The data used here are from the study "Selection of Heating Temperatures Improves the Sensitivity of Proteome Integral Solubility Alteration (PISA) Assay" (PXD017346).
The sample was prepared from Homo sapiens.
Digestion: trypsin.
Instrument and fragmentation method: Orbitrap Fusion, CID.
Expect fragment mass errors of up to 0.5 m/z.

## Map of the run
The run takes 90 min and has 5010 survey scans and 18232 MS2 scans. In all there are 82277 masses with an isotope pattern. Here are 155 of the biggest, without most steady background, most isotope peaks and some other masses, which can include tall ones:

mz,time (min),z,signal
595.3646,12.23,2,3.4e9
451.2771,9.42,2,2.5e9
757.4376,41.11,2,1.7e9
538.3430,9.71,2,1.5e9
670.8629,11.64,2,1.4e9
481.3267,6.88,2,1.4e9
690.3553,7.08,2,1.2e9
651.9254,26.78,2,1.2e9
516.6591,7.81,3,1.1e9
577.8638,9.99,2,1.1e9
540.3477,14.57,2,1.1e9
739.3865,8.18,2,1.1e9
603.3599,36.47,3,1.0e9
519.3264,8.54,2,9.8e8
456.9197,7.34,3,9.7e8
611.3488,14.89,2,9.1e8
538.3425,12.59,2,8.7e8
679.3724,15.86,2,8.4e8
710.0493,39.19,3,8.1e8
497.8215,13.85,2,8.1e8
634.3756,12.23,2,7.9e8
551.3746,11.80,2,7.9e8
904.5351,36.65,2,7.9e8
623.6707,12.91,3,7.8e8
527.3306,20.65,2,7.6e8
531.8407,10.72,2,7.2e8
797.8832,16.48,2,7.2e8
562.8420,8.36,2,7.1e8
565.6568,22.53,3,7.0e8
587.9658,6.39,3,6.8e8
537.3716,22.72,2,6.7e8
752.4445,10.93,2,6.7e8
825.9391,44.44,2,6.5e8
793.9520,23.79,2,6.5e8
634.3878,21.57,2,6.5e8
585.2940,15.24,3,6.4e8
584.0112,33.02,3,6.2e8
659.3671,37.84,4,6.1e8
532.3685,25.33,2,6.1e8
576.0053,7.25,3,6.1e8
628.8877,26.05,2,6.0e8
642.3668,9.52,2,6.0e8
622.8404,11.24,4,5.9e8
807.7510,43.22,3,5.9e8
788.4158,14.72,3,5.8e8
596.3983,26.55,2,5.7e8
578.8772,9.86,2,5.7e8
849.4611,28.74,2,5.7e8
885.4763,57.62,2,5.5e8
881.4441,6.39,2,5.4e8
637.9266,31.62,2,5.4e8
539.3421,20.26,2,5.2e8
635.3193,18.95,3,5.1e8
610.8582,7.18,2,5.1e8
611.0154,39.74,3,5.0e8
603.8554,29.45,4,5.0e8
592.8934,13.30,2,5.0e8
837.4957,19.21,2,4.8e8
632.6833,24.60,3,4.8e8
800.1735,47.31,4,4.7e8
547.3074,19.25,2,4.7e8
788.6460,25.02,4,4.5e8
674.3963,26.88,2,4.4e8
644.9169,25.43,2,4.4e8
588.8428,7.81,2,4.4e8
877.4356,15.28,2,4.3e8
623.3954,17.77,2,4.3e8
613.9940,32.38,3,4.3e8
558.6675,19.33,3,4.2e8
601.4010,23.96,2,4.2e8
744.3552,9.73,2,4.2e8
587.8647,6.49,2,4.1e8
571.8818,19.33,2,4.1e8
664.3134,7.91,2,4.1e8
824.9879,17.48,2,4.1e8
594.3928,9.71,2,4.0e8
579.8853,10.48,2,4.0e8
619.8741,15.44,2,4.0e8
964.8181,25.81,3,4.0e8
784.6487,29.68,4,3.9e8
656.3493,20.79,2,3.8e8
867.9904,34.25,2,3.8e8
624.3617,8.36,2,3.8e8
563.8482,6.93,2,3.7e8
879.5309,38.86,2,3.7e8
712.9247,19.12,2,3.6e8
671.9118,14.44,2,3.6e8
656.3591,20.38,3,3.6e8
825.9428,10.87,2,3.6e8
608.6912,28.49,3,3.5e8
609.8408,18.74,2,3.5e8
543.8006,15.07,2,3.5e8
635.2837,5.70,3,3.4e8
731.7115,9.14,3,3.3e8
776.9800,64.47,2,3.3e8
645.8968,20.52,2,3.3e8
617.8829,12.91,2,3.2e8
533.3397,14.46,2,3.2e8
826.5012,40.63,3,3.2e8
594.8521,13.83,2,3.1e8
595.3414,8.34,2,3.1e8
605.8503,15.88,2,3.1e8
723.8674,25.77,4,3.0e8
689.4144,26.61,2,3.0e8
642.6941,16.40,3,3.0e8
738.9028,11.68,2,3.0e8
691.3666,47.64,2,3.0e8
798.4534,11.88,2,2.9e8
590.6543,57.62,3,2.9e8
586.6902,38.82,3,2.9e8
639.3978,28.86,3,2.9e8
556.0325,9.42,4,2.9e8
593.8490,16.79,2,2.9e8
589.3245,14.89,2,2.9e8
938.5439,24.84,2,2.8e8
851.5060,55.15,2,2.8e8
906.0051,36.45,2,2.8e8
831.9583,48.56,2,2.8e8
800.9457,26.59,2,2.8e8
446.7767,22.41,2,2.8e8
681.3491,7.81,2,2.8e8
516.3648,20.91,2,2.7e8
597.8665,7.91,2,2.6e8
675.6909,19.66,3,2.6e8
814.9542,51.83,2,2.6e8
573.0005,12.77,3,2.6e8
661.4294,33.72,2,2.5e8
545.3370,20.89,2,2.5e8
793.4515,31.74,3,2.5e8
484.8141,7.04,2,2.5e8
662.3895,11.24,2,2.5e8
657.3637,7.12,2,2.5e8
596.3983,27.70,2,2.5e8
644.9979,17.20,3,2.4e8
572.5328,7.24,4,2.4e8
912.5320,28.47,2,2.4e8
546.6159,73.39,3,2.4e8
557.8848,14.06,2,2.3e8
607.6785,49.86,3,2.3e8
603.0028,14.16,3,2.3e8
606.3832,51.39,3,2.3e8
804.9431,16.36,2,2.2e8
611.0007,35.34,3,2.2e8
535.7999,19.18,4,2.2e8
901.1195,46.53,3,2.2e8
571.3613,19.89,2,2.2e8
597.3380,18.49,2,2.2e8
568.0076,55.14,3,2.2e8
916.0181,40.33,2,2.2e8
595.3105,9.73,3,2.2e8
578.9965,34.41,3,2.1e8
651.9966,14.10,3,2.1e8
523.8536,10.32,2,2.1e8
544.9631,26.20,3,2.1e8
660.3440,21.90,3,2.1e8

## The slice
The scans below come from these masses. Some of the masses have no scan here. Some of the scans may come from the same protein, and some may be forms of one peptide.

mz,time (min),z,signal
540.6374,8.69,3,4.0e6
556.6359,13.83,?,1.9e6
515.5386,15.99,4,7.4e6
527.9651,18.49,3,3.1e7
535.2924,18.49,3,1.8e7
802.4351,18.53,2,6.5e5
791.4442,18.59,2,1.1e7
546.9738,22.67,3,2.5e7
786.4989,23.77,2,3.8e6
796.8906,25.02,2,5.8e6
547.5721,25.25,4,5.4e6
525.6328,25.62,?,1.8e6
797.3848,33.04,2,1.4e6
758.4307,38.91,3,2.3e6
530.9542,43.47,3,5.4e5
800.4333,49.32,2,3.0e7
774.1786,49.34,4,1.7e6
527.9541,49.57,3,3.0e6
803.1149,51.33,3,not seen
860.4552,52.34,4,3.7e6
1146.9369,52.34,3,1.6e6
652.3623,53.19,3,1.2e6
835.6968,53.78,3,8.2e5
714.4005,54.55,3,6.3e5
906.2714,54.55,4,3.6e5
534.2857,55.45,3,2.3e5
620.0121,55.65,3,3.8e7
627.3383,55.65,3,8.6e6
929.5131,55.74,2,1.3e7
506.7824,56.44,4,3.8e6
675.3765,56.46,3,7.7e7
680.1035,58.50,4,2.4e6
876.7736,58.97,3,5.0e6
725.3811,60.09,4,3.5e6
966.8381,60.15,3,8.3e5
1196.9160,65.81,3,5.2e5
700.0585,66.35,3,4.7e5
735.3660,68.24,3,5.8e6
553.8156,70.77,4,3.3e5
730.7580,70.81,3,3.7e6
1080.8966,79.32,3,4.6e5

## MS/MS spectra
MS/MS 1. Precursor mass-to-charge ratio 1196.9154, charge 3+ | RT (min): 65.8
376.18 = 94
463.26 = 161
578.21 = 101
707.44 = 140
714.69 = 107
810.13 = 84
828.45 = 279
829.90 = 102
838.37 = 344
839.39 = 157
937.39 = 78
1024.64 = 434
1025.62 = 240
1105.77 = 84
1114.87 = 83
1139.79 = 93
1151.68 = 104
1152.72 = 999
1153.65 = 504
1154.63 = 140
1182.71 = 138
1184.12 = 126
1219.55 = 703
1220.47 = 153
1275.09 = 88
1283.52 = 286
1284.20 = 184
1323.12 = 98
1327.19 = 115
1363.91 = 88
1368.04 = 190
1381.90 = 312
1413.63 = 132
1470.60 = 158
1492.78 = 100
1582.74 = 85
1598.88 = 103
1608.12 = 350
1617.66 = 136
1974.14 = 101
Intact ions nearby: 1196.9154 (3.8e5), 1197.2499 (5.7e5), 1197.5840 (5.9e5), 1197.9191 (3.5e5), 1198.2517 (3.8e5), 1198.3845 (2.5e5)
Rank 1: [TMT6plex]-ELLENPVQPINDMSYFGC[Carbamidomethyl]LDSVMEN[Deamidated]SK[TMT6plex]
Certainty: 90%
From: Talin-1 (TLN1, Q9Y490)
Matched peaks:
  376.18 y1
  463.26 y2
  578.21 y3
  707.44 y4
  714.69 b4
  828.45 b5
  838.37 y5
  839.39 y5+i
  937.39 y6
  1024.64 y7 or b7
  1139.79 y8
  1152.72 b8
  1153.65 b8+i
  1219.55 y19^2
  1283.52 y20^2 or b20^2

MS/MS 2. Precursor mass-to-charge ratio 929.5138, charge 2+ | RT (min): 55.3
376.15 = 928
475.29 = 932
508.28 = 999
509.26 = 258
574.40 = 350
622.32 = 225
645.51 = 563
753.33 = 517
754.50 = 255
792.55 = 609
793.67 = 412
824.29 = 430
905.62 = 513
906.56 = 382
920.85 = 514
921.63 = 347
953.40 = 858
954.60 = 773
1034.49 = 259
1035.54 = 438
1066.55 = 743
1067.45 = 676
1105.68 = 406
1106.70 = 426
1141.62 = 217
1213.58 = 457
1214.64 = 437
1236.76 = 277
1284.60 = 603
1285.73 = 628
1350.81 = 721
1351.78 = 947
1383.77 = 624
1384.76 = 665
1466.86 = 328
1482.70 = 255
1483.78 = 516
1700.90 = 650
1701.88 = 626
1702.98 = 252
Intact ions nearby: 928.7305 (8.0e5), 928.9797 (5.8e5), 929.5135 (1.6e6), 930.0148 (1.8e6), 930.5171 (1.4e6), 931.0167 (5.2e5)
Rank 1: [TMT6plex]-YDNMAELFAVVK[TMT6plex]
Certainty: 99%
From: Vacuolar protein sorting-associated protein 28 homolog (VPS28, Q9UK41)
Matched peaks:
  376.15 y1
  475.29 y2
  508.28 b2
  509.26 b2+i
  574.40 y3
  622.32 b3
  645.51 y4
  753.33 b4
  754.50 b4+i
  792.55 y5
  824.29 b5
  905.62 y6
  906.56 y6+i
  920.85 parent-H2O^2
  953.40 b6
  1034.49 y7
  1066.55 b7
  1105.68 y8
  1213.58 b8
  1214.64 b8+i
  1236.76 y9
  1284.60 b9
  1350.81 y10
  1383.77 b10
  1384.76 b10+i
  1482.70 b11

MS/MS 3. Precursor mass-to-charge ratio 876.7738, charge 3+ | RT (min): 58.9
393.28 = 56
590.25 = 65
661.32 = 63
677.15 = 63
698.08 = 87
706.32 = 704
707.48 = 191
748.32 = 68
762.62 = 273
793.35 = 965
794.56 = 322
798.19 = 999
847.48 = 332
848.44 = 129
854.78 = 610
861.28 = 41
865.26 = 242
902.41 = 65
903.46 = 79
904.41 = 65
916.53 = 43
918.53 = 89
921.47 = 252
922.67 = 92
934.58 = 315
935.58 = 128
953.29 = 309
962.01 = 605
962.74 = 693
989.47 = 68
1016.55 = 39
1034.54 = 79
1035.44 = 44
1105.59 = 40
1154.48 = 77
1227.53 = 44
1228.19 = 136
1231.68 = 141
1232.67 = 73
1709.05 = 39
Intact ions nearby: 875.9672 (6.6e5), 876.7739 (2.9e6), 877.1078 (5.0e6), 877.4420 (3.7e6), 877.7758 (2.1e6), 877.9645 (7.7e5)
Rank 1: [TMT6plex]-FEDLLSPAEYEALQSPSEAFR
Certainty: 90%
From: DNA-directed RNA polymerase I subunit RPA49 (POLR1E, Q9GZS1)
Matched peaks:
  393.28 y3
  698.08 b10^2
  706.32 y6
  707.48 y6+i
  762.62 b11^2
  793.35 y7
  798.19 b12^2
  847.48 b5
  848.44 b5+i
  854.78 b13^2
  903.46 y8-H2O
  916.53 b6-H2O
  918.53 b14^2
  921.47 y8
  922.67 y8+i
  934.58 b6
  935.58 b6+i
  953.29 b15-H2O^2
  962.01 b15^2
  1016.55 y9-H2O
  1034.54 y9
  1035.44 y9+i
  1105.59 y10
  1227.53 b20^2
  1231.68 b9
  1232.67 b9+i

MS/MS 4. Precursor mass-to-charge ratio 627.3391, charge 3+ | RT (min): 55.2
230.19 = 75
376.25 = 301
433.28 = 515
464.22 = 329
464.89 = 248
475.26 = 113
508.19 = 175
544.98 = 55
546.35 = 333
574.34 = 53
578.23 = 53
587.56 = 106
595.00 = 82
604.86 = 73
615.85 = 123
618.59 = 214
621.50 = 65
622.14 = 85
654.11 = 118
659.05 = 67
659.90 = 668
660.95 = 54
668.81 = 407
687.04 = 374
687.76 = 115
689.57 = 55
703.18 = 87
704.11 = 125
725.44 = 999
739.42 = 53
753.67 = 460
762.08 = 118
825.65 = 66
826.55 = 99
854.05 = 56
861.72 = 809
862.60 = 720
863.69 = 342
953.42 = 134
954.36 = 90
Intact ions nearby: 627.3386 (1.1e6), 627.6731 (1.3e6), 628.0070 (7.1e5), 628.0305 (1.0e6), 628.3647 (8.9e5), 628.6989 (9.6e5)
Rank 1: unidentified

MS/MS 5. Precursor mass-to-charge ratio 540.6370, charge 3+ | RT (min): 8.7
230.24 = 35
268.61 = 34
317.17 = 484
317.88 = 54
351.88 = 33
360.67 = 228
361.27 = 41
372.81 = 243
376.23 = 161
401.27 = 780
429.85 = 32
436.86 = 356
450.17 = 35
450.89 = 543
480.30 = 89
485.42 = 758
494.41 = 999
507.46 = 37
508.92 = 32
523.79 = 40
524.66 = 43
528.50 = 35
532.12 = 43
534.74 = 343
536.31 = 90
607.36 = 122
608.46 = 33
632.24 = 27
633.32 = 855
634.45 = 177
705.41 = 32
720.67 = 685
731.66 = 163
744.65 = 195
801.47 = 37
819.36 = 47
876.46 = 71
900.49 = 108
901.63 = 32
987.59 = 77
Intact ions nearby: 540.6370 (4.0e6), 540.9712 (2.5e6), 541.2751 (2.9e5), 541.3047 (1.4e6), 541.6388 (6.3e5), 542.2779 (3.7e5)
Rank 1: [TMT6plex]-LTYHGVSPC[Carbamidomethyl]K[TMT6plex]
Certainty: 99%
From: E3 ubiquitin-protein ligase RNF14 (RNF14, Q9UBS8)
Matched peaks:
  268.61 y2^2
  317.17 y3^2
  360.67 y4^2
  372.81 b4^2
  376.23 y1
  401.27 b5^2
  429.85 y6-H2O^2
  450.89 b6^2
  485.42 b7-H2O^2
  494.41 b7^2
  507.46 y7^2
  534.74 parent-H2O^3
  536.31 y2
  607.36 b3
  608.46 b3+i
  633.32 y3
  634.45 y3+i
  801.47 b5
  819.36 y5
  876.46 y6
  900.49 b6
  901.63 b6+i
  987.59 b7

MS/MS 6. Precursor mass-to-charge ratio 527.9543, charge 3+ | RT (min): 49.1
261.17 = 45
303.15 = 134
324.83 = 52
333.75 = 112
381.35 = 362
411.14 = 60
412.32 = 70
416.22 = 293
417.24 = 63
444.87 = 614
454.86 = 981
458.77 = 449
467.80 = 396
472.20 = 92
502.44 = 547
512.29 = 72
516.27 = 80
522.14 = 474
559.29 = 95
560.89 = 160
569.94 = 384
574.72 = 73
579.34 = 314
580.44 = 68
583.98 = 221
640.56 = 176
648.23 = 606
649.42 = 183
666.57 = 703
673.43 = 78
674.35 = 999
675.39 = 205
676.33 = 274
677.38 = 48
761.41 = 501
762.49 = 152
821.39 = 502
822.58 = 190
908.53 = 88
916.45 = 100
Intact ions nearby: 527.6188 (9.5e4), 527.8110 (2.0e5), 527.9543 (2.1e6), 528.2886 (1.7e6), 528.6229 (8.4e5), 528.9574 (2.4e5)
Rank 1: no confident match

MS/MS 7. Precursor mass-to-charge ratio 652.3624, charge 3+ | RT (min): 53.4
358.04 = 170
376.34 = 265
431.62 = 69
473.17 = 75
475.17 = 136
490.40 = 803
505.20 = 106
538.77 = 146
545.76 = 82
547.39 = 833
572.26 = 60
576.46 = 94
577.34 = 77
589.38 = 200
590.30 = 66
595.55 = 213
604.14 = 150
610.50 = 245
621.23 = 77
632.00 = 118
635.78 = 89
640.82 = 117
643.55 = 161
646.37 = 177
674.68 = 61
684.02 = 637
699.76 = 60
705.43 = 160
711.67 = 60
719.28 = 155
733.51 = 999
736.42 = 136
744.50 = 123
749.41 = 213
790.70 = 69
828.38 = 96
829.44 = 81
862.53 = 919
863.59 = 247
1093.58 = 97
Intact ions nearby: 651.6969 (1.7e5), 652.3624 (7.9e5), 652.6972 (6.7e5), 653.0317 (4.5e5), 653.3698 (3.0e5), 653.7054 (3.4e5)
Rank 1: [TMT6plex]-FDSGIIPMEFVNK[TMT6plex]
Certainty: 99%
From: ATP-citrate synthase (ACLY, P53396)
Matched peaks:
  376.34 y1
  431.62 b6^2
  490.40 y2
  545.76 b8^2
  547.39 y7^2
  589.38 y3
  590.30 y3+i
  604.14 y8^2
  610.50 b9^2
  646.37 parent-H2O^3
  684.02 b10^2
  733.51 b11^2
  736.42 y4
  749.41 b5
  790.70 b12^2
  862.53 b6
  863.59 b6+i
  1093.58 y7

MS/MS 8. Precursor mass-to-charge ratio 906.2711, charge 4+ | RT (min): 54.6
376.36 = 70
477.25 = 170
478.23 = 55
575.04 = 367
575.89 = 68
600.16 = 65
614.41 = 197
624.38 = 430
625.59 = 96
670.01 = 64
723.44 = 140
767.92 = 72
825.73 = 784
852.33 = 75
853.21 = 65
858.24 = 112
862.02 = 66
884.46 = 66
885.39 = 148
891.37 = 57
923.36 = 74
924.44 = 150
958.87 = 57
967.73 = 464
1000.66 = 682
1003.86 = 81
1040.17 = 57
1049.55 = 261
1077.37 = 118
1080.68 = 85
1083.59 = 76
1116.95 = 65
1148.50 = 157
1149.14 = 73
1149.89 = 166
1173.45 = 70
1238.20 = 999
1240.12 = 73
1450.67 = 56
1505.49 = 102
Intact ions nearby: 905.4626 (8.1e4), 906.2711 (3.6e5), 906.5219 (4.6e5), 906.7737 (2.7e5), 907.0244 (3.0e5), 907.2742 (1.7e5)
Rank 1: [TMT6plex]-LRNGPMN[Deamidated]VDVLK[TMT6plex]PLPQLEPQAEVFTK[TMT6plex]
Certainty: 60%
Alternatives: [TMT6plex]-LRN[Deamidated]GPMNVDVLK[TMT6plex]PLPQLEPQAEVFTK[TMT6plex] (confidence 25%)
From: Golgin subfamily A member 4 (GOLGA4, Q13439)
Matched peaks (best match):
  376.36 y1
  477.25 y2
  478.23 y2+i
  575.04 y8^2
  614.41 b9^2
  624.38 y3
  723.44 y4
  825.73 b18^3
  852.33 y5
  858.24 b19^3
  923.36 y6
  924.44 b21^3
  1000.66 b23^3
  1003.86 b14^2 or y23^3
  1049.55 b24^3
  1116.95 b16^2
  1148.50 y8
  1149.14 y16^2
  1173.45 b17^2
  1238.20 b18^2
  1450.67 b22^2
  1505.49 y23^2

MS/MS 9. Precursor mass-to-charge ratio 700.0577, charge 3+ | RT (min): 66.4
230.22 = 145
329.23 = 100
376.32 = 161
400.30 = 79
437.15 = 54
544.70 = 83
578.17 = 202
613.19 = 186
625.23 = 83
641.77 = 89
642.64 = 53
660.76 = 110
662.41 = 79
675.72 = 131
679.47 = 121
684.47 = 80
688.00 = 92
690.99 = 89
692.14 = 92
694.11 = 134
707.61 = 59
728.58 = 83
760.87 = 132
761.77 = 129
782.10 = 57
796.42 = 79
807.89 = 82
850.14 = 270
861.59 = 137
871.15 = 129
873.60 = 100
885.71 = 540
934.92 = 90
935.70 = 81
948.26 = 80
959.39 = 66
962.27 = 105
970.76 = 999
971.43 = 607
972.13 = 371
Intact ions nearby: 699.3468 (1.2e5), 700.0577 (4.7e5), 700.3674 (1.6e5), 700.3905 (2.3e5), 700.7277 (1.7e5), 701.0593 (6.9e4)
Rank 1: no peptide assigned

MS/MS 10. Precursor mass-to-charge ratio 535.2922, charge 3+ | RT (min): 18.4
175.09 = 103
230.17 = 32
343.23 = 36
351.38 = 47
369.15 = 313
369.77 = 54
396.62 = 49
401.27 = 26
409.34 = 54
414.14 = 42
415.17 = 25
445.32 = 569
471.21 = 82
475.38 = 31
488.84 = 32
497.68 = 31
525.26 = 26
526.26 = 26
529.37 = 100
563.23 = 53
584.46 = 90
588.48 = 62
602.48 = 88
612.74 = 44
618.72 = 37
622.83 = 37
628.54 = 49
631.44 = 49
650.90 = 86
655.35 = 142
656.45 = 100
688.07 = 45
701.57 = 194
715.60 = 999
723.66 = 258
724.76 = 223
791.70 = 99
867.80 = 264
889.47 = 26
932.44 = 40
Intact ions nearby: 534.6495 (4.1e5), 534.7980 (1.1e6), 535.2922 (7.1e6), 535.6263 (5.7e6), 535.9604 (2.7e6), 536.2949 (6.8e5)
Rank 1: [TMT6plex]-IQIAPDSGGLPER with a sodium ion in place of a proton (+21.982 Da); the site is not settled
Certainty: 90%
From: Far upstream element-binding protein 1 (FUBP1, Q96AE4)
Matched peaks:
  175.09 y1
  343.23 b1
  401.27 y3
  445.32 b6^2
  471.21 b2
  475.38 y9^2
  488.84 b7^2
  529.37 parent-H2O^3
  584.46 b3
  602.48 b10^2
  628.54 y6
  631.44 y12^2
  650.90 b11^2
  655.35 b4
  715.60 b12^2
  889.47 b6
  932.44 y9-NH3

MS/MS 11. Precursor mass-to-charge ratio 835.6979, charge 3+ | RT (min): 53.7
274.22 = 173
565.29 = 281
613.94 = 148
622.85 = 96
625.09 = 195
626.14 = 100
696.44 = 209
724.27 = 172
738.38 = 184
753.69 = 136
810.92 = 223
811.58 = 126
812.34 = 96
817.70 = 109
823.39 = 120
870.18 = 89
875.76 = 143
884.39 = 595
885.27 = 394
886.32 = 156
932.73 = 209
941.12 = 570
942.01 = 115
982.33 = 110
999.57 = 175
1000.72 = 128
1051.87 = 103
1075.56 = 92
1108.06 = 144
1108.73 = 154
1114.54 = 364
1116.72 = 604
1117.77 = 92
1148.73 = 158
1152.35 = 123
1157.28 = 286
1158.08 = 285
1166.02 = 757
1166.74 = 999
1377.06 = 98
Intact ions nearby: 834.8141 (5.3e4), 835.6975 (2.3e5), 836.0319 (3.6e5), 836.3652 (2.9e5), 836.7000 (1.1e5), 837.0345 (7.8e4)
Rank 1: [TMT6plex]-YSDESGNM[Oxidation]DFDNFISC[Trioxidation]LVR
Certainty: 85%
From: Calpain small subunit 1 (CAPNS1, P04632)
Matched peaks:
  274.22 y2
  565.29 b8^2
  613.94 b9-H2O^2
  625.09 y5
  626.14 y5+i
  696.44 b10^2
  724.27 b4
  738.38 y6
  884.39 b13^2
  941.12 b14^2
  982.33 b7
  999.57 y8
  1000.72 y8+i
  1114.54 y9
  1116.72 b17^2
  1166.02 b18^2

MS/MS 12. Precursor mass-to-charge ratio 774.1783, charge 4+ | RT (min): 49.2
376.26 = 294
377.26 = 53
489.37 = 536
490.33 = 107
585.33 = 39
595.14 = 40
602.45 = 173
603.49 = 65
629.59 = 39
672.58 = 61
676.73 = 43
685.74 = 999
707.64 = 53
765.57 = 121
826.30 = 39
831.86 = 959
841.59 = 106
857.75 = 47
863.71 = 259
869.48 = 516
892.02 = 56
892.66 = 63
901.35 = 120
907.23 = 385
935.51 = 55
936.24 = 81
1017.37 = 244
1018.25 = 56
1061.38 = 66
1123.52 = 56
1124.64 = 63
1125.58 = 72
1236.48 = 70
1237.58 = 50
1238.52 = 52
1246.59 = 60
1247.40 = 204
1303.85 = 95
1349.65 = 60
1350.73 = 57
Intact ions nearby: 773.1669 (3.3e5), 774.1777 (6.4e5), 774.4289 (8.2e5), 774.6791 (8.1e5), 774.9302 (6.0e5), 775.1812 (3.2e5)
Rank 1: [TMT6plex]-SMLRPLELSLPSQTSYSENEILK[TMT6plex]
Certainty: 90%
From: Uveal autoantigen with coiled-coil domains and ankyrin repeats (UACA, Q9BZF9)
Matched peaks:
  376.26 y1
  377.26 y1+i
  489.37 y2
  490.33 y2+i
  602.45 y3
  603.49 y3+i
  685.74 b10^2
  841.59 b13^2
  892.02 b14^2
  935.51 b15^2
  1017.37 b16^2
  1246.59 b20^2

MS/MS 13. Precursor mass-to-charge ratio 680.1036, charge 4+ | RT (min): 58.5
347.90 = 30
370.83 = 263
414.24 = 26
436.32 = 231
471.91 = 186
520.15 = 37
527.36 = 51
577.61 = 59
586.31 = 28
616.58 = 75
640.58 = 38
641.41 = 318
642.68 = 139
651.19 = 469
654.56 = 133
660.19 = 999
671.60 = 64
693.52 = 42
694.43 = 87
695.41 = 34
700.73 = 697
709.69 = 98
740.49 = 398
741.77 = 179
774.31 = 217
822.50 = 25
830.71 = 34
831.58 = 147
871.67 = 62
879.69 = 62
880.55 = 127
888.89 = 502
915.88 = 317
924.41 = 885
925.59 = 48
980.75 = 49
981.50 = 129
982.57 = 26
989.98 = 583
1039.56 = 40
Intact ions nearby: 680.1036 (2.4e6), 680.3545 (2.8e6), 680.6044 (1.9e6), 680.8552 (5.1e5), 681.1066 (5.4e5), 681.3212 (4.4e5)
Rank 1: [TMT6plex]-LALNVMADNFVFDGSSLPADVHR
Certainty: 99%
From: Lipid scramblase CLPTM1L (CLPTM1L, Q96KA5)
Matched peaks:
  347.90 y6^2
  370.83 b5^2
  414.24 b2
  436.32 b6^2
  471.91 b7^2
  527.36 b3
  641.41 b4
  651.19 y12^2
  660.19 y18^3
  694.43 y6
  695.41 y6+i
  700.73 y13^2 or b11-H2O^2
  709.69 b11^2
  740.49 b5
  774.31 y14^2 or b12-H2O^2
  871.67 b6
  888.89 y16^2
  924.41 y17^2
  981.50 y9
  982.57 y9+i

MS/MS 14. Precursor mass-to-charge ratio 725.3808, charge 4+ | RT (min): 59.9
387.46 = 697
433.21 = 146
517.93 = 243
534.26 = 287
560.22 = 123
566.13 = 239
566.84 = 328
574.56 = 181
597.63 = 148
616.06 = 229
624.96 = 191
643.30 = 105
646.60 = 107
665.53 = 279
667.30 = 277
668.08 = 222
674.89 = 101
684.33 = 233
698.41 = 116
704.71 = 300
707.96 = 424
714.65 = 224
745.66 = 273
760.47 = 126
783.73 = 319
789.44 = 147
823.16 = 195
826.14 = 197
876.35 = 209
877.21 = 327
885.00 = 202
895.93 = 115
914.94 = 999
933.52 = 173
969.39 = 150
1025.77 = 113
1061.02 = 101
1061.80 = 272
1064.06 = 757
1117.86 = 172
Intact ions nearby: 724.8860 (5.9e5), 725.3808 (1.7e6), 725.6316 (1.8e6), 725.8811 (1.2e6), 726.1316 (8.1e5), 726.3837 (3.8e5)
Rank 1: [TMT6plex]-K[TMT6plex]ADC[Carbamidomethyl]TITMADSDFLALMTGK[TMT6plex] with a sodium ion in place of a proton (+21.982 Da); the site is not settled
Certainty: 90%
From: Sterol carrier protein 2 (SCP2, P22307)
Matched peaks:
  387.46 b3^2
  433.21 y2
  517.93 b5^2
  534.26 y3
  574.56 b6^2
  624.96 b7^2
  665.53 y4
  667.30 y10^2
  760.47 y12^2 or y5-H2O
  783.73 b10^2
  826.14 y13^2
  876.35 y14^2
  933.52 b4
  969.39 b13^2
  1025.77 b14^2
  1061.02 b15^2
  1117.86 b16^2

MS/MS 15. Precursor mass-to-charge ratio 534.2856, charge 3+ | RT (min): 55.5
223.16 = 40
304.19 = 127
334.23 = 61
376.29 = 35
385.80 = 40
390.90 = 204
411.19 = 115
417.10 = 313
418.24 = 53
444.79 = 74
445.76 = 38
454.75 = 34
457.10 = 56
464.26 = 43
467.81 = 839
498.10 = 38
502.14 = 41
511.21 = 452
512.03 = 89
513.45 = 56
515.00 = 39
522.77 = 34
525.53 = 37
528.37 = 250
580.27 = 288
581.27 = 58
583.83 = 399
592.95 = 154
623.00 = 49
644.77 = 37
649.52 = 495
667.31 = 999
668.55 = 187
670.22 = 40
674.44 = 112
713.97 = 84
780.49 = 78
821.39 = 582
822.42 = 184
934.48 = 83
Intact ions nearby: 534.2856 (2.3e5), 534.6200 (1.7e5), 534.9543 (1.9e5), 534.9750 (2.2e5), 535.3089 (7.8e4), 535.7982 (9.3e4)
Rank 1: [TMT6plex]-ELSDFISYLQ[Deamidated]R
Certainty: 99%
From: Protein disulfide-isomerase A3 (PDIA3, P30101)
Matched peaks:
  304.19 y2
  334.23 y5^2
  390.90 y6^2
  411.19 b5^2
  417.10 y3
  418.24 y3+i
  464.26 y7^2
  467.81 b6^2
  511.21 b7^2
  528.37 parent-H2O^3
  580.27 y4
  581.27 y4+i
  583.83 b8-H2O^2
  592.95 b8^2
  649.52 b9^2
  667.31 y5
  674.44 b4
  713.97 b10^2
  780.49 y6
  821.39 b5
  822.42 b5+i
  934.48 b6

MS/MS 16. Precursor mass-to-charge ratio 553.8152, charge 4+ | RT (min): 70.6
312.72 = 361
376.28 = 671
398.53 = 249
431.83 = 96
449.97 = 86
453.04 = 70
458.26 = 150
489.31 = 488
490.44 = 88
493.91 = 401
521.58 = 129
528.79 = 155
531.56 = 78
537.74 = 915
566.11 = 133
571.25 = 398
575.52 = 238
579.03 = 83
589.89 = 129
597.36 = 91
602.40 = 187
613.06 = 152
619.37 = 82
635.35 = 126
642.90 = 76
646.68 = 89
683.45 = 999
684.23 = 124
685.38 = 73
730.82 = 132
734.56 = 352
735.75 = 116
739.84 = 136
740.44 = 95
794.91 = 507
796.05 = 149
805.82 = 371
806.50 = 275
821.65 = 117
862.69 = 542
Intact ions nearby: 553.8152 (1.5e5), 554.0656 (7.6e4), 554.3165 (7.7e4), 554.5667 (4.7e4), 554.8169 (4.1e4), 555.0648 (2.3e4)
Rank 1: [TMT6plex]-DILYIGDHIFGDILK[TMT6plex] plus a sodium ion in place of a proton (+21.982 Da), site not determined
Certainty: 90%
From: Cytosolic purine 5'-nucleotidase (NT5C2, P49902) (or a close relative)
Matched peaks:
  376.28 y1
  453.04 b6^2
  458.26 b2
  489.31 y2
  490.44 y2+i
  493.91 y11^3
  528.79 y7^2
  571.25 b3
  579.03 b8^2
  597.36 y8^2
  602.40 y3
  635.35 b9^2
  683.45 y10^2
  734.56 b4
  735.75 b4+i
  739.84 y11^2
  805.82 b12^2
  821.65 y12^2
  862.69 b13^2

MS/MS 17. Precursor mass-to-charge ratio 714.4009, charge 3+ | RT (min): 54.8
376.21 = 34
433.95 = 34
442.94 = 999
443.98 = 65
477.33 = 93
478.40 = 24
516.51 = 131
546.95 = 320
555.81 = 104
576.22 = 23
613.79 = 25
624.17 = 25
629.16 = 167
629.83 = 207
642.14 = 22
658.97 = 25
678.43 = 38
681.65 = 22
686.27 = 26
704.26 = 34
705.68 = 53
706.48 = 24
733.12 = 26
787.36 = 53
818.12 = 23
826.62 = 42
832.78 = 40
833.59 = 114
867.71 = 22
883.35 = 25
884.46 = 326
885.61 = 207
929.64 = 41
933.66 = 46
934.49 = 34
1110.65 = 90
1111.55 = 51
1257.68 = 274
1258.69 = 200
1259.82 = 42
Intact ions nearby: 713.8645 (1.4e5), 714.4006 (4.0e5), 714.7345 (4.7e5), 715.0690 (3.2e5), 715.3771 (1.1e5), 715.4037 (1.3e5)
Rank 1: [TMT6plex]-AYLPWSYFPPNVTK[TMT6plex]
Certainty: 90%
From: UPF0462 protein C4orf33 (C4orf33, Q8N1A6)
Matched peaks:
  376.21 y1
  442.94 y6^2
  477.33 y2
  478.40 y2+i
  516.51 y7^2
  546.95 b7-H2O^2
  555.81 b7^2
  576.22 y3
  629.16 b8^2
  787.36 y5
  883.35 b13^2
  884.46 y6
  885.61 y6+i
  1110.65 b7
  1111.55 b7+i
  1257.68 b8
  1258.69 b8+i

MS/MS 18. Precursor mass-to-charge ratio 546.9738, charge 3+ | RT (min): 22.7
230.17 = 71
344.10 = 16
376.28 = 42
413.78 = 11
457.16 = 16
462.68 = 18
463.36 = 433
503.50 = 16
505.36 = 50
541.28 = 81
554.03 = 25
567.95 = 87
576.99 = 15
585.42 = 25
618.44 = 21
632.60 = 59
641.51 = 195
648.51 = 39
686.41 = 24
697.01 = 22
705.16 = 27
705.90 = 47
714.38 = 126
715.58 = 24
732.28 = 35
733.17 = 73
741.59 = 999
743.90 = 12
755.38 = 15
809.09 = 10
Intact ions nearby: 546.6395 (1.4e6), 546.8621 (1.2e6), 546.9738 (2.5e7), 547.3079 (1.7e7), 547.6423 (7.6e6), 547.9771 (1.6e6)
Rank 1: [TMT6plex]-NLQEVLGEEK[TMT6plex] plus a sodium ion in place of a proton (+21.982 Da), site not determined
Certainty: 90%
From: Tyrosine--tRNA ligase, cytoplasmic (YARS1, P54577)
Matched peaks:
  376.28 y1
  463.36 y6^2
  505.36 y2
  541.28 parent-H2O^3
  567.95 b8^2
  585.42 b3
  632.60 b9^2
  648.51 y9^2
  686.41 a4
  714.38 b4
  715.58 b4+i

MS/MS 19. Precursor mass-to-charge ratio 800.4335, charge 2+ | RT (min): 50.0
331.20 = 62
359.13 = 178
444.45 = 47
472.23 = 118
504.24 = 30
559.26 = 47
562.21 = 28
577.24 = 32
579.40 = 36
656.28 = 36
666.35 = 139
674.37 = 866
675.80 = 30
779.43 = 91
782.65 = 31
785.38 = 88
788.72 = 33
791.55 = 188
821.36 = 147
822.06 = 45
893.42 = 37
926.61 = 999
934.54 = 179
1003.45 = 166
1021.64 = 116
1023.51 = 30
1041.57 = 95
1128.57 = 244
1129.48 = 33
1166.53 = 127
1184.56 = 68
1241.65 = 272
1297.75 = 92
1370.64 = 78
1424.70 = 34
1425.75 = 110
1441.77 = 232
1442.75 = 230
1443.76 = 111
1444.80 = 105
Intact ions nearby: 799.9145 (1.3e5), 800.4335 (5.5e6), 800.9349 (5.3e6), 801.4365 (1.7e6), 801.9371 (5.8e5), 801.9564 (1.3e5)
Against scan 15, the neutral mass is about 0.98 Da lighter. The peaks in common include scan 15's b4, b5 and b6.
Rank 1: [TMT6plex]-ELSDFISYLQR
Certainty: 99%
From: Protein disulfide-isomerase A3 (PDIA3, P30101)
Matched peaks:
  331.20 a1
  359.13 b1
  444.45 a2
  472.23 b2
  559.26 b3
  562.21 y4-NH3
  579.40 y4
  656.28 b4-H2O
  666.35 y5
  674.37 b4
  779.43 y6
  791.55 parent-H2O^2
  821.36 b5
  926.61 y7
  934.54 b6
  1003.45 b7-H2O
  1021.64 b7
  1023.51 y8-H2O
  1041.57 y8
  1128.57 y9
  1129.48 y9+i
  1166.53 b8-H2O
  1184.56 b8
  1241.65 y10
  1297.75 b9
  1425.75 b10

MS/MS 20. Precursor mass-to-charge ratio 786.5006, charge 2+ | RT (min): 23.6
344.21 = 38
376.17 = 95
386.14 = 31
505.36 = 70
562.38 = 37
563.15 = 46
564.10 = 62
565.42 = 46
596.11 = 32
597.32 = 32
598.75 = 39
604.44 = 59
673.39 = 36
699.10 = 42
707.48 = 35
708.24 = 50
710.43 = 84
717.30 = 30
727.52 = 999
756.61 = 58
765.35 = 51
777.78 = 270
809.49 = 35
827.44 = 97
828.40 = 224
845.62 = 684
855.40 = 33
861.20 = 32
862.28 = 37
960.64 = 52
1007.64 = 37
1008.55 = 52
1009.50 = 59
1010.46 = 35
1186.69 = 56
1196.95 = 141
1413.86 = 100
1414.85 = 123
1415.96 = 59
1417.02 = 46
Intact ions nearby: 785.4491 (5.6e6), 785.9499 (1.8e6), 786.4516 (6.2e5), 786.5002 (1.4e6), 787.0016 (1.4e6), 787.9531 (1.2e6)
Rank 1: [TMT6plex]-RLLDQIVEK[TMT6plex]
Certainty: 99%
From: Far upstream element-binding protein 1 (FUBP1, Q96AE4)
Matched peaks:
  376.17 y1
  505.36 y2
  604.44 y3
  710.43 b4-NH3
  727.52 b4
  777.78 parent-H2O^2
  827.44 y5-H2O or a5
  828.40 y5-NH3
  845.62 y5
  960.64 y6
  1186.69 y8
  1196.95 b8

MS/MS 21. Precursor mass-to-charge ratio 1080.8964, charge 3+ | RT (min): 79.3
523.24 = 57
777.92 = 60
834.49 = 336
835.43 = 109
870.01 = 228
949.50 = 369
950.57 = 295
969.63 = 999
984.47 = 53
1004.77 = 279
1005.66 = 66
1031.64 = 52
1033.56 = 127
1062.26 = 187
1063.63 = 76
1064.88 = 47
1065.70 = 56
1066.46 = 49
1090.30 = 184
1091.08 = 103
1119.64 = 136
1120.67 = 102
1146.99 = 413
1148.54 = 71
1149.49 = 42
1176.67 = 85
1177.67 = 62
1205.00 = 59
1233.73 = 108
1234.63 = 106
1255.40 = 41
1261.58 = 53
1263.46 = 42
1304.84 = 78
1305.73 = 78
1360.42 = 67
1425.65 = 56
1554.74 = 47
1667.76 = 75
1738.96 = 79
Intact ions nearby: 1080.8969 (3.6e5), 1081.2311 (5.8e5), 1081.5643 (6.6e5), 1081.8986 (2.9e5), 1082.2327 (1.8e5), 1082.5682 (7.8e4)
Rank 1: [TMT6plex]-VLSTEEMELYELAQAAGGGIDPDVFK[TMT6plex]
Certainty: 90%
From: Mitotic-spindle organizing protein 2A (MZT2A, Q6P582)
Matched peaks:
  523.24 y2
  834.49 y5
  835.43 y5+i
  949.50 y6
  1004.77 b16^2
  1090.30 b19^2
  1119.64 y8
  1120.67 y8+i
  1146.99 b20^2
  1148.54 b8
  1149.49 b8+i
  1176.67 y9
  1177.67 y9+i
  1233.73 y10
  1234.63 y10+i
  1261.58 b9
  1304.84 y11
  1305.73 y11+i

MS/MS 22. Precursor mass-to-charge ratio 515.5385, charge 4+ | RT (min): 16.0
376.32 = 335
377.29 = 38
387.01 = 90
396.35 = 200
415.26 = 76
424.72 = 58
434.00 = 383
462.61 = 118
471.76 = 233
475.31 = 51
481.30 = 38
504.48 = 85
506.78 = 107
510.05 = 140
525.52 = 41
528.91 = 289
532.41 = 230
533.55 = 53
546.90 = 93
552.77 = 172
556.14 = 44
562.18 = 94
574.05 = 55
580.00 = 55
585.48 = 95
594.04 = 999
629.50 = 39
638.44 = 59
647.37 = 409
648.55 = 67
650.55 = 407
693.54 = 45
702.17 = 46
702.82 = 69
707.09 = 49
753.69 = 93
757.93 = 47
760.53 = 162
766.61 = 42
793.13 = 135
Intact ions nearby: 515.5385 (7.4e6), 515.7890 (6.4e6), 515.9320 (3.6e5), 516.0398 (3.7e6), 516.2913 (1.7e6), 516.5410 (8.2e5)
Rank 1: [TMT6plex]-NALQQENHIIDGVK[TMT6plex] with a sodium ion in place of a proton (+21.982 Da); the site is not settled
Certainty: 90%
From: SRA stem-loop-interacting RNA-binding protein, mitochondrial (SLIRP, Q9GZT3)
Matched peaks:
  376.32 y1
  377.29 y1+i
  415.26 b2
  475.31 y2
  532.41 y3
  533.55 y3+i
  594.04 b8^2
  647.37 y4
  648.55 y4+i
  650.55 b9^2
  707.09 b10^2
  760.53 y5
  793.13 b12^2

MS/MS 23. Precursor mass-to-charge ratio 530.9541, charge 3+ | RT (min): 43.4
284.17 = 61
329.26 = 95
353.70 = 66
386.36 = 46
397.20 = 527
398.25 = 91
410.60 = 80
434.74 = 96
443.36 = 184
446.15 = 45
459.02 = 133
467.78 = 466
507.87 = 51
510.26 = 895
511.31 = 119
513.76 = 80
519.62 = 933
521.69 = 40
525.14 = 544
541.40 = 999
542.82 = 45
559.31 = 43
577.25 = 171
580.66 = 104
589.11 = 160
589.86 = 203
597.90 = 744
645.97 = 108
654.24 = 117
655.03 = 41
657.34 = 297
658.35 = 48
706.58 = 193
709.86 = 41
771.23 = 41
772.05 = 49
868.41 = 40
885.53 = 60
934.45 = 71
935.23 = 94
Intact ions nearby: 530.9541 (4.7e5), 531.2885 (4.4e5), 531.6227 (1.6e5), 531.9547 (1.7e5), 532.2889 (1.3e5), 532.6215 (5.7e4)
Rank 1: [TMT6plex]-FSLENNFLLQH
Certainty: 99%
From: Signal transducer and activator of transcription 1-alpha/beta (STAT1, P42224)
Matched peaks:
  284.17 y2
  329.26 y5^2
  386.36 y6^2
  397.20 y3
  398.25 y3+i
  410.60 b5^2
  443.36 y7^2
  446.15 b2-H2O
  467.78 b6^2
  507.87 y8^2
  510.26 y4
  511.31 y4+i
  525.14 parent-H2O^3
  541.40 b7^2
  559.31 b3-H2O
  577.25 b3
  597.90 b8^2
  654.24 b9^2
  657.34 y5
  658.35 y5+i
  868.41 y7-NH3
  885.53 y7
  934.45 b6

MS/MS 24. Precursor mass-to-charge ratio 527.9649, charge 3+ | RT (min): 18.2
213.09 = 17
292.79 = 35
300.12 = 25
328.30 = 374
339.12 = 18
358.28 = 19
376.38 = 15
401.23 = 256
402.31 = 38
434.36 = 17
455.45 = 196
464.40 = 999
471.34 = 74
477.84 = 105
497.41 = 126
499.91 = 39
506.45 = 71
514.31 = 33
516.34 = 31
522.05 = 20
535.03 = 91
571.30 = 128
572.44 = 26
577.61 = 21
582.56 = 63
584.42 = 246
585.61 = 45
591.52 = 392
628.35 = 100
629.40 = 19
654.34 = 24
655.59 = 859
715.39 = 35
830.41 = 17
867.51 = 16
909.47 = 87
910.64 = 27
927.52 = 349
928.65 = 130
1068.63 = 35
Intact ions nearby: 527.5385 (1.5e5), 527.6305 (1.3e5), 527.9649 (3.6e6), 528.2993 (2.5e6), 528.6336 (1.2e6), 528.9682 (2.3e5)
Compared with scan 10, the neutral mass is about 21.98 Da lighter. The peaks in common include that scan's b2, b3, b4, y3 and y6. Shifted by that mass, divided by the ion's charge: scan 10's b6 to 867.51, b7^2 to 477.84, b10^2 to 591.52, y9^2 to 464.40.
Rank 1: [TMT6plex]-IQIAPDSGGLPER
Certainty: 99%
From: Far upstream element-binding protein 1 (FUBP1, Q96AE4)
Matched peaks:
  292.79 b3^2
  328.30 b4^2
  401.23 y3
  402.31 y3+i
  455.45 y9-H2O^2
  464.40 y9^2
  471.34 b2
  477.84 b7^2
  497.41 b8-H2O^2
  499.91 y10^2
  506.45 b8^2
  514.31 y4
  522.05 parent-H2O^3
  535.03 b9^2
  571.30 y5
  572.44 y5+i
  582.56 b10-H2O^2
  584.42 b3
  585.61 b3+i
  591.52 b10^2
  628.35 y6
  629.40 y6+i
  655.59 b4
  715.39 y7
  830.41 y8
  867.51 b6
  909.47 y9-H2O
  910.64 y9-H2O+i
  927.52 y9
  928.65 y9+i
  1068.63 b9

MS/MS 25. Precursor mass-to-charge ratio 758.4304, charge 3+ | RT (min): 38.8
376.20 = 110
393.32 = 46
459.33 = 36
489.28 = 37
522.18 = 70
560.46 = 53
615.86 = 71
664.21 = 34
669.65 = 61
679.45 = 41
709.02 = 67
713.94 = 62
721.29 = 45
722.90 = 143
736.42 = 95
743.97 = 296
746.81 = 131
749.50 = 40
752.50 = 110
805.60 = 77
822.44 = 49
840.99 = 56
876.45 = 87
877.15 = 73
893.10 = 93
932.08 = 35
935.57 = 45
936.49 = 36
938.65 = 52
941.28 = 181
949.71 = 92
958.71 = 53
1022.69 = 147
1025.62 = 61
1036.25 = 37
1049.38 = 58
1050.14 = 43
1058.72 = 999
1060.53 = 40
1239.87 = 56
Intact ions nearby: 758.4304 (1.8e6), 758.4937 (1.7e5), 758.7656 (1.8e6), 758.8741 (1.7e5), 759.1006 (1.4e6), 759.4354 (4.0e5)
Rank 1: not identified

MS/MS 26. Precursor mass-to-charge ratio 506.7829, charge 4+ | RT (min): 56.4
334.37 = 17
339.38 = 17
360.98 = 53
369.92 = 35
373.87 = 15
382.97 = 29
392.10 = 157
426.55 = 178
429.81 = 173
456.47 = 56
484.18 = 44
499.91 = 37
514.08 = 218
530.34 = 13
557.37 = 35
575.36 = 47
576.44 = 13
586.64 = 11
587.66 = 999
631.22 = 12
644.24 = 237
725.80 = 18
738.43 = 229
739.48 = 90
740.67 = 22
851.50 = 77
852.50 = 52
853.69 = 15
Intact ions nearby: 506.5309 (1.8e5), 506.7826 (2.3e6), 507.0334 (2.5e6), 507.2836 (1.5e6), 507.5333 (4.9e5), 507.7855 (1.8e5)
Rank 1: [TMT6plex]-IMTYLFDFPHGPK[TMT6plex]
Certainty: 99%
From: Cytosolic purine 5'-nucleotidase (NT5C2, P49902)
Matched peaks:
  382.97 y5^2
  392.10 y8^3
  426.55 b5^2
  429.81 y9^3
  484.18 y10^3
  499.91 b6^2
  514.08 y7^2
  575.36 b3
  576.44 b3+i
  587.66 y8^2
  644.24 y9^2
  738.43 b4
  739.48 b4+i
  851.50 b5
  852.50 b5+i

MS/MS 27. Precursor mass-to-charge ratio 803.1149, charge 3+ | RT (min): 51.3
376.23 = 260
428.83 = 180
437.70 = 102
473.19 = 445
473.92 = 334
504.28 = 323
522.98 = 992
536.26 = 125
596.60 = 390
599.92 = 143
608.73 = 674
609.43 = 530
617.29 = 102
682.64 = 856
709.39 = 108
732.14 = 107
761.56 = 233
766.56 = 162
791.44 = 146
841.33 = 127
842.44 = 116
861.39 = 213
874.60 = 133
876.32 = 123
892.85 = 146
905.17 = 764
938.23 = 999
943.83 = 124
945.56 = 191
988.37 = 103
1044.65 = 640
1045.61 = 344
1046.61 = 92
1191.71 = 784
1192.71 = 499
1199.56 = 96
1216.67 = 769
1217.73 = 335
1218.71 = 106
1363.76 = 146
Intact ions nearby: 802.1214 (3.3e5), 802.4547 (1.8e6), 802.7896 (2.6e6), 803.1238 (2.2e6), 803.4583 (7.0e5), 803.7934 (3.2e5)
Rank 1: [TMT6plex]-TVPISFAVFPNEDGSLQK[TMT6plex]
Certainty: 99%
From: Heme-binding protein 1 (HEBP1, Q9NRV9)
Matched peaks:
  376.23 y1
  504.28 y2
  522.98 b8^2
  596.60 b9^2
  599.92 y9-H2O^2
  608.73 y9^2
  617.29 y3
  682.64 y10^2
  709.39 b5-H2O
  732.14 y11^2
  761.56 y5
  766.56 b12^2
  841.33 y13^2
  874.60 b6
  945.56 b7
  1044.65 b8
  1045.61 b8+i
  1191.71 b9
  1192.71 b9+i
  1216.67 y9
  1217.73 y9+i
  1363.76 y10

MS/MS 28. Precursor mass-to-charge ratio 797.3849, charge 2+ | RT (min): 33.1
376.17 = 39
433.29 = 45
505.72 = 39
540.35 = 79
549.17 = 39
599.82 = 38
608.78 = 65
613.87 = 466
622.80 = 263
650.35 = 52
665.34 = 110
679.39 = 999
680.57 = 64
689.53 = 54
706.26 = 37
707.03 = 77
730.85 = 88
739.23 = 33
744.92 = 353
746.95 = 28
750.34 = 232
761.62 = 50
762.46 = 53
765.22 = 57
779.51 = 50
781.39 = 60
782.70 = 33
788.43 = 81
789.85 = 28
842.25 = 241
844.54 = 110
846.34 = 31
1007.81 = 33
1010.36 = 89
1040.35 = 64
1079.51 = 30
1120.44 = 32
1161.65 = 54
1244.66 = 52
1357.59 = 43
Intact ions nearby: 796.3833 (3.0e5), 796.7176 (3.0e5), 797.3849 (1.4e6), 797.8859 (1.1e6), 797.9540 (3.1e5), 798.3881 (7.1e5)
Rank 1: [TMT6plex]-YHGYPYSFLMS
Certainty: 99%
From: Dolichyl-diphosphooligosaccharide--protein glycosyltransferase subunit MAGT1 (MAGT1, Q9H0U3)
Matched peaks:
  613.87 b8-H2O^2
  622.80 b8^2
  679.39 b9^2
  744.92 b10^2
  750.34 b4
  788.43 parent-H2O^2
  844.54 y7
  1010.36 b6
  1079.51 b7-H2O
  1244.66 b8
  1357.59 b9

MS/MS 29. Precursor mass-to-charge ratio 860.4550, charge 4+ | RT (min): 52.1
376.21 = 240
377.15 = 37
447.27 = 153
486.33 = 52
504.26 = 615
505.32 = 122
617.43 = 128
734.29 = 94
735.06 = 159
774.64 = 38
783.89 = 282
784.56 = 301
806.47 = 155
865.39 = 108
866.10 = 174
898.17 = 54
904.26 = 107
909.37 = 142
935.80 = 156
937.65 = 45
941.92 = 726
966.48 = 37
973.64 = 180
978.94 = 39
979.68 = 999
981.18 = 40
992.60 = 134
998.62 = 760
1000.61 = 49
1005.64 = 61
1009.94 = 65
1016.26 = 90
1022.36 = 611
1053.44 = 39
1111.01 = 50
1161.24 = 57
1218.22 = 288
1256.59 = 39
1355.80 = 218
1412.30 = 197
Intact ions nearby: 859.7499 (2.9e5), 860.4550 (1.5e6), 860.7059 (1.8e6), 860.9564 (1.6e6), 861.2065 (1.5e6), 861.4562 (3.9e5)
Rank 1: [TMT6plex]-IGTYTGPLQHGIVYSGGSSDTIC[Carbamidomethyl]DLLGAK[TMT6plex]
Certainty: 99%
From: Cytosolic purine 5'-nucleotidase (NT5C2, P49902)
Matched peaks:
  376.21 y1
  377.15 y1+i
  447.27 y2
  486.33 y3-H2O
  504.26 y3
  505.32 y3+i
  617.43 y4
  734.29 b12^2
  783.89 b13^2 or y13^2
  865.39 b14^2
  909.37 b15^2
  937.65 b16^2
  966.48 b17^2
  1000.61 b18-H2O^2
  1005.64 y7
  1009.94 b18^2
  1053.44 b19^2
  1111.01 b20^2
  1161.24 b21^2

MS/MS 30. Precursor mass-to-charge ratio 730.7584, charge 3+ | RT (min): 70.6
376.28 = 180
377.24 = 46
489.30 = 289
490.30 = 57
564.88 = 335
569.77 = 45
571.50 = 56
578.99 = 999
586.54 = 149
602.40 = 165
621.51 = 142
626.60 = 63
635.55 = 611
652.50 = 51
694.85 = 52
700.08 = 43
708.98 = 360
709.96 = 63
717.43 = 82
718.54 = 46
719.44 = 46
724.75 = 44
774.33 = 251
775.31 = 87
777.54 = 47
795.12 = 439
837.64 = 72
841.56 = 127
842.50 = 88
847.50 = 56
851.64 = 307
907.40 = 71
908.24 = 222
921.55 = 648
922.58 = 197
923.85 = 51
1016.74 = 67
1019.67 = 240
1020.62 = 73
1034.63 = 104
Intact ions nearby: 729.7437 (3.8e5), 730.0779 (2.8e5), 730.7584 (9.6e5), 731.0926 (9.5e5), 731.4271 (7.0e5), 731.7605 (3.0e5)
Relative to scan 16, the neutral mass is about 21.98 Da lighter. Recurring here: scan 16's b8^2, b9^2, y1, y2 and y3. Shifted by that mass, divided by the ion's charge: scan 16's b12^2 to 795.12, b13^2 to 851.64, y8^2 to 586.54.
Rank 1: [TMT6plex]-DILYIGDHIFGDILK[TMT6plex]
Certainty: 99%
From: Cytosolic purine 5'-nucleotidase (NT5C2, P49902) (or a close relative)
Matched peaks:
  376.28 y1
  377.24 y1+i
  489.30 y2
  490.30 y2+i
  569.77 b8-H2O^2
  578.99 b8^2
  586.54 y8^2
  602.40 y3
  635.55 b9^2
  708.98 b10^2
  717.43 y4
  718.54 y4+i
  724.75 parent-H2O^3
  774.33 y5
  775.31 y5+i
  795.12 b12^2
  847.50 b5
  851.64 b13^2
  908.24 b14^2
  921.55 y6
  922.58 y6+i
  1019.67 b7
  1020.62 b7+i
  1034.63 y7

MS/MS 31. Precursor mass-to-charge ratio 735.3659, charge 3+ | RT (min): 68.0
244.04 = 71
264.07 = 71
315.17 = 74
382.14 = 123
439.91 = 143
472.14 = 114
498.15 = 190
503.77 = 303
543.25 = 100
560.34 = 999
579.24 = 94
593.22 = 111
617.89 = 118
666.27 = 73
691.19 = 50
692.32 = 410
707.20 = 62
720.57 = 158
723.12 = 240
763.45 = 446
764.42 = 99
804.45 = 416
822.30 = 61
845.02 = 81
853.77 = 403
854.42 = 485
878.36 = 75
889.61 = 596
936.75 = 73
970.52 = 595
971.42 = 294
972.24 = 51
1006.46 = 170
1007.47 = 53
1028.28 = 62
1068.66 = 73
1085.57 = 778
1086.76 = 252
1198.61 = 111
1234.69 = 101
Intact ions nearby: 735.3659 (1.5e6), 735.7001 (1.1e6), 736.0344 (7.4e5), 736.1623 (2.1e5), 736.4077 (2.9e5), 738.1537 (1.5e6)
Rank 1: [TMT6plex]-DSFLADQLDPIYVAYNM
Certainty: 99%
From: Disco-interacting protein 2 homolog B (DIP2B, Q9P265)
Matched peaks:
  264.07 y2
  382.14 b5^2
  439.91 b6^2
  498.15 y4
  503.77 b7^2
  560.34 b8^2
  579.24 b3 or y5-H2O
  617.89 b9^2
  666.27 b10^2
  692.32 b4
  723.12 b11^2
  763.45 b5
  764.42 b5+i
  804.45 b12^2
  845.02 b13-H2O^2
  854.42 b13^2
  878.36 b6
  889.61 b14^2
  970.52 y8
  971.42 y8+i
  1006.46 b7
  1007.47 b7+i
  1028.28 b16^2
  1085.57 y9
  1086.76 y9+i
  1198.61 y10
  1234.69 b9

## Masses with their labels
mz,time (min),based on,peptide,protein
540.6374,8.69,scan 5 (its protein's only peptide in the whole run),[TMT6plex]-LTYHGVSPC[Carbamidomethyl]K[TMT6plex],RNF14 (rests on one peptide)
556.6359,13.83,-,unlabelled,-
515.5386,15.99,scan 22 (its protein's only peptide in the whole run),[TMT6plex]-NALQQENHIIDGVK[TMT6plex] with a sodium ion in place of a proton (+21.982 Da); the site is not settled,SLIRP (rests on one peptide)
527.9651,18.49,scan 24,[TMT6plex]-IQIAPDSGGLPER,FUBP1
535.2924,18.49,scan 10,[TMT6plex]-IQIAPDSGGLPER with a sodium ion in place of a proton (+21.982 Da) (unlocalised),FUBP1
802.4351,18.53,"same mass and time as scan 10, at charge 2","[TMT6plex]-IQIAPDSGGLPER, carrying a sodium ion in place of a proton (+21.982 Da) at an undetermined site",FUBP1
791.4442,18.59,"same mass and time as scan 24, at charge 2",[TMT6plex]-IQIAPDSGGLPER,FUBP1
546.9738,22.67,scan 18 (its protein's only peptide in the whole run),"[TMT6plex]-NLQEVLGEEK[TMT6plex], carrying a sodium ion in place of a proton (+21.982 Da) at an undetermined site",YARS1 (rests on one peptide)
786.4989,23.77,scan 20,[TMT6plex]-RLLDQIVEK[TMT6plex],FUBP1
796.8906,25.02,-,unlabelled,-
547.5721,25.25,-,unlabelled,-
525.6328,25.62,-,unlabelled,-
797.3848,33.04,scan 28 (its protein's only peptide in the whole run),[TMT6plex]-YHGYPYSFLMS,MAGT1 (rests on one peptide)
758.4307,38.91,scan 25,unlabelled,-
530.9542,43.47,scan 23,[TMT6plex]-FSLENNFLLQH,STAT1
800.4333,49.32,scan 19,[TMT6plex]-ELSDFISYLQR,PDIA3
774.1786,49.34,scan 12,[TMT6plex]-SMLRPLELSLPSQTSYSENEILK[TMT6plex],UACA
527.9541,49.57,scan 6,unlabelled,-
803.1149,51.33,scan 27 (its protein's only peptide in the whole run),[TMT6plex]-TVPISFAVFPNEDGSLQK[TMT6plex],HEBP1 (rests on one peptide)
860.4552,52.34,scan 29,[TMT6plex]-IGTYTGPLQHGIVYSGGSSDTIC[Carbamidomethyl]DLLGAK[TMT6plex],NT5C2
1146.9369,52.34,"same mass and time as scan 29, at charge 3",[TMT6plex]-IGTYTGPLQHGIVYSGGSSDTIC[Carbamidomethyl]DLLGAK[TMT6plex],NT5C2
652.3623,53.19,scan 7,[TMT6plex]-FDSGIIPMEFVNK[TMT6plex],ACLY
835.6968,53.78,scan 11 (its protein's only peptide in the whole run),[TMT6plex]-YSDESGNM[Oxidation]DFDNFISC[Trioxidation]LVR,CAPNS1 (rests on one peptide)
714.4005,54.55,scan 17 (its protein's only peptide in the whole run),[TMT6plex]-AYLPWSYFPPNVTK[TMT6plex],C4orf33 (rests on one peptide)
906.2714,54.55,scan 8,[TMT6plex]-LRNGPMN[Deamidated]VDVLK[TMT6plex]PLPQLEPQAEVFTK[TMT6plex] (site uncertain),GOLGA4
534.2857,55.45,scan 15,[TMT6plex]-ELSDFISYLQ[Deamidated]R,PDIA3
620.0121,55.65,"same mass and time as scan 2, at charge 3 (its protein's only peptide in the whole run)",[TMT6plex]-YDNMAELFAVVK[TMT6plex],VPS28 (rests on one peptide)
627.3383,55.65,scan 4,unlabelled,-
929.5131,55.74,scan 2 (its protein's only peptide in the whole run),[TMT6plex]-YDNMAELFAVVK[TMT6plex],VPS28 (rests on one peptide)
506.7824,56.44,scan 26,[TMT6plex]-IMTYLFDFPHGPK[TMT6plex],NT5C2
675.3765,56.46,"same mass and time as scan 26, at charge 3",[TMT6plex]-IMTYLFDFPHGPK[TMT6plex],NT5C2
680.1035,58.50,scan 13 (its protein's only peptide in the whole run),[TMT6plex]-LALNVMADNFVFDGSSLPADVHR,CLPTM1L (rests on one peptide)
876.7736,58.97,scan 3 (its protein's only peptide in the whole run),[TMT6plex]-FEDLLSPAEYEALQSPSEAFR,POLR1E (rests on one peptide)
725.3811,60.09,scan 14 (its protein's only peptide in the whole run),[TMT6plex]-K[TMT6plex]ADC[Carbamidomethyl]TITMADSDFLALMTGK[TMT6plex] with a sodium ion in place of a proton (+21.982 Da) (unlocalised),SCP2 (rests on one peptide)
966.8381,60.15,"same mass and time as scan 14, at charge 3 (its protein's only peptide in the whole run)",[TMT6plex]-K[TMT6plex]ADC[Carbamidomethyl]TITMADSDFLALMTGK[TMT6plex] with a sodium ion in place of a proton (+21.982 Da) (unlocalised),SCP2 (rests on one peptide)
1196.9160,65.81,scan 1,[TMT6plex]-ELLENPVQPINDMSYFGC[Carbamidomethyl]LDSVMEN[Deamidated]SK[TMT6plex],TLN1
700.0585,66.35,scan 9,unlabelled,-
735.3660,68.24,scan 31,[TMT6plex]-DSFLADQLDPIYVAYNM,DIP2B
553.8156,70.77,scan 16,[TMT6plex]-DILYIGDHIFGDILK[TMT6plex] with a sodium ion in place of a proton (+21.982 Da) (unlocalised),NT5C2 (or a close relative)
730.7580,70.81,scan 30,[TMT6plex]-DILYIGDHIFGDILK[TMT6plex],NT5C2 (or a close relative)
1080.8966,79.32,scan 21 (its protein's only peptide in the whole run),[TMT6plex]-VLSTEEMELYELAQAAGGGIDPDVFK[TMT6plex],MZT2A (rests on one peptide)

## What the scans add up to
- Scans 10, 20 and 24: 2 peptides of Far upstream element-binding protein 1 (FUBP1, Q96AE4). These scans cover residues 134-146 and 162-170 of its 644 residues.
- Scans 16, 26, 29 and 30: 3 peptides of Cytosolic purine 5'-nucleotidase (NT5C2, P49902). These scans cover residues 259-271, 314-342 and 345-359 of its 561 residues. 1 of the peptides could also come from a close relative.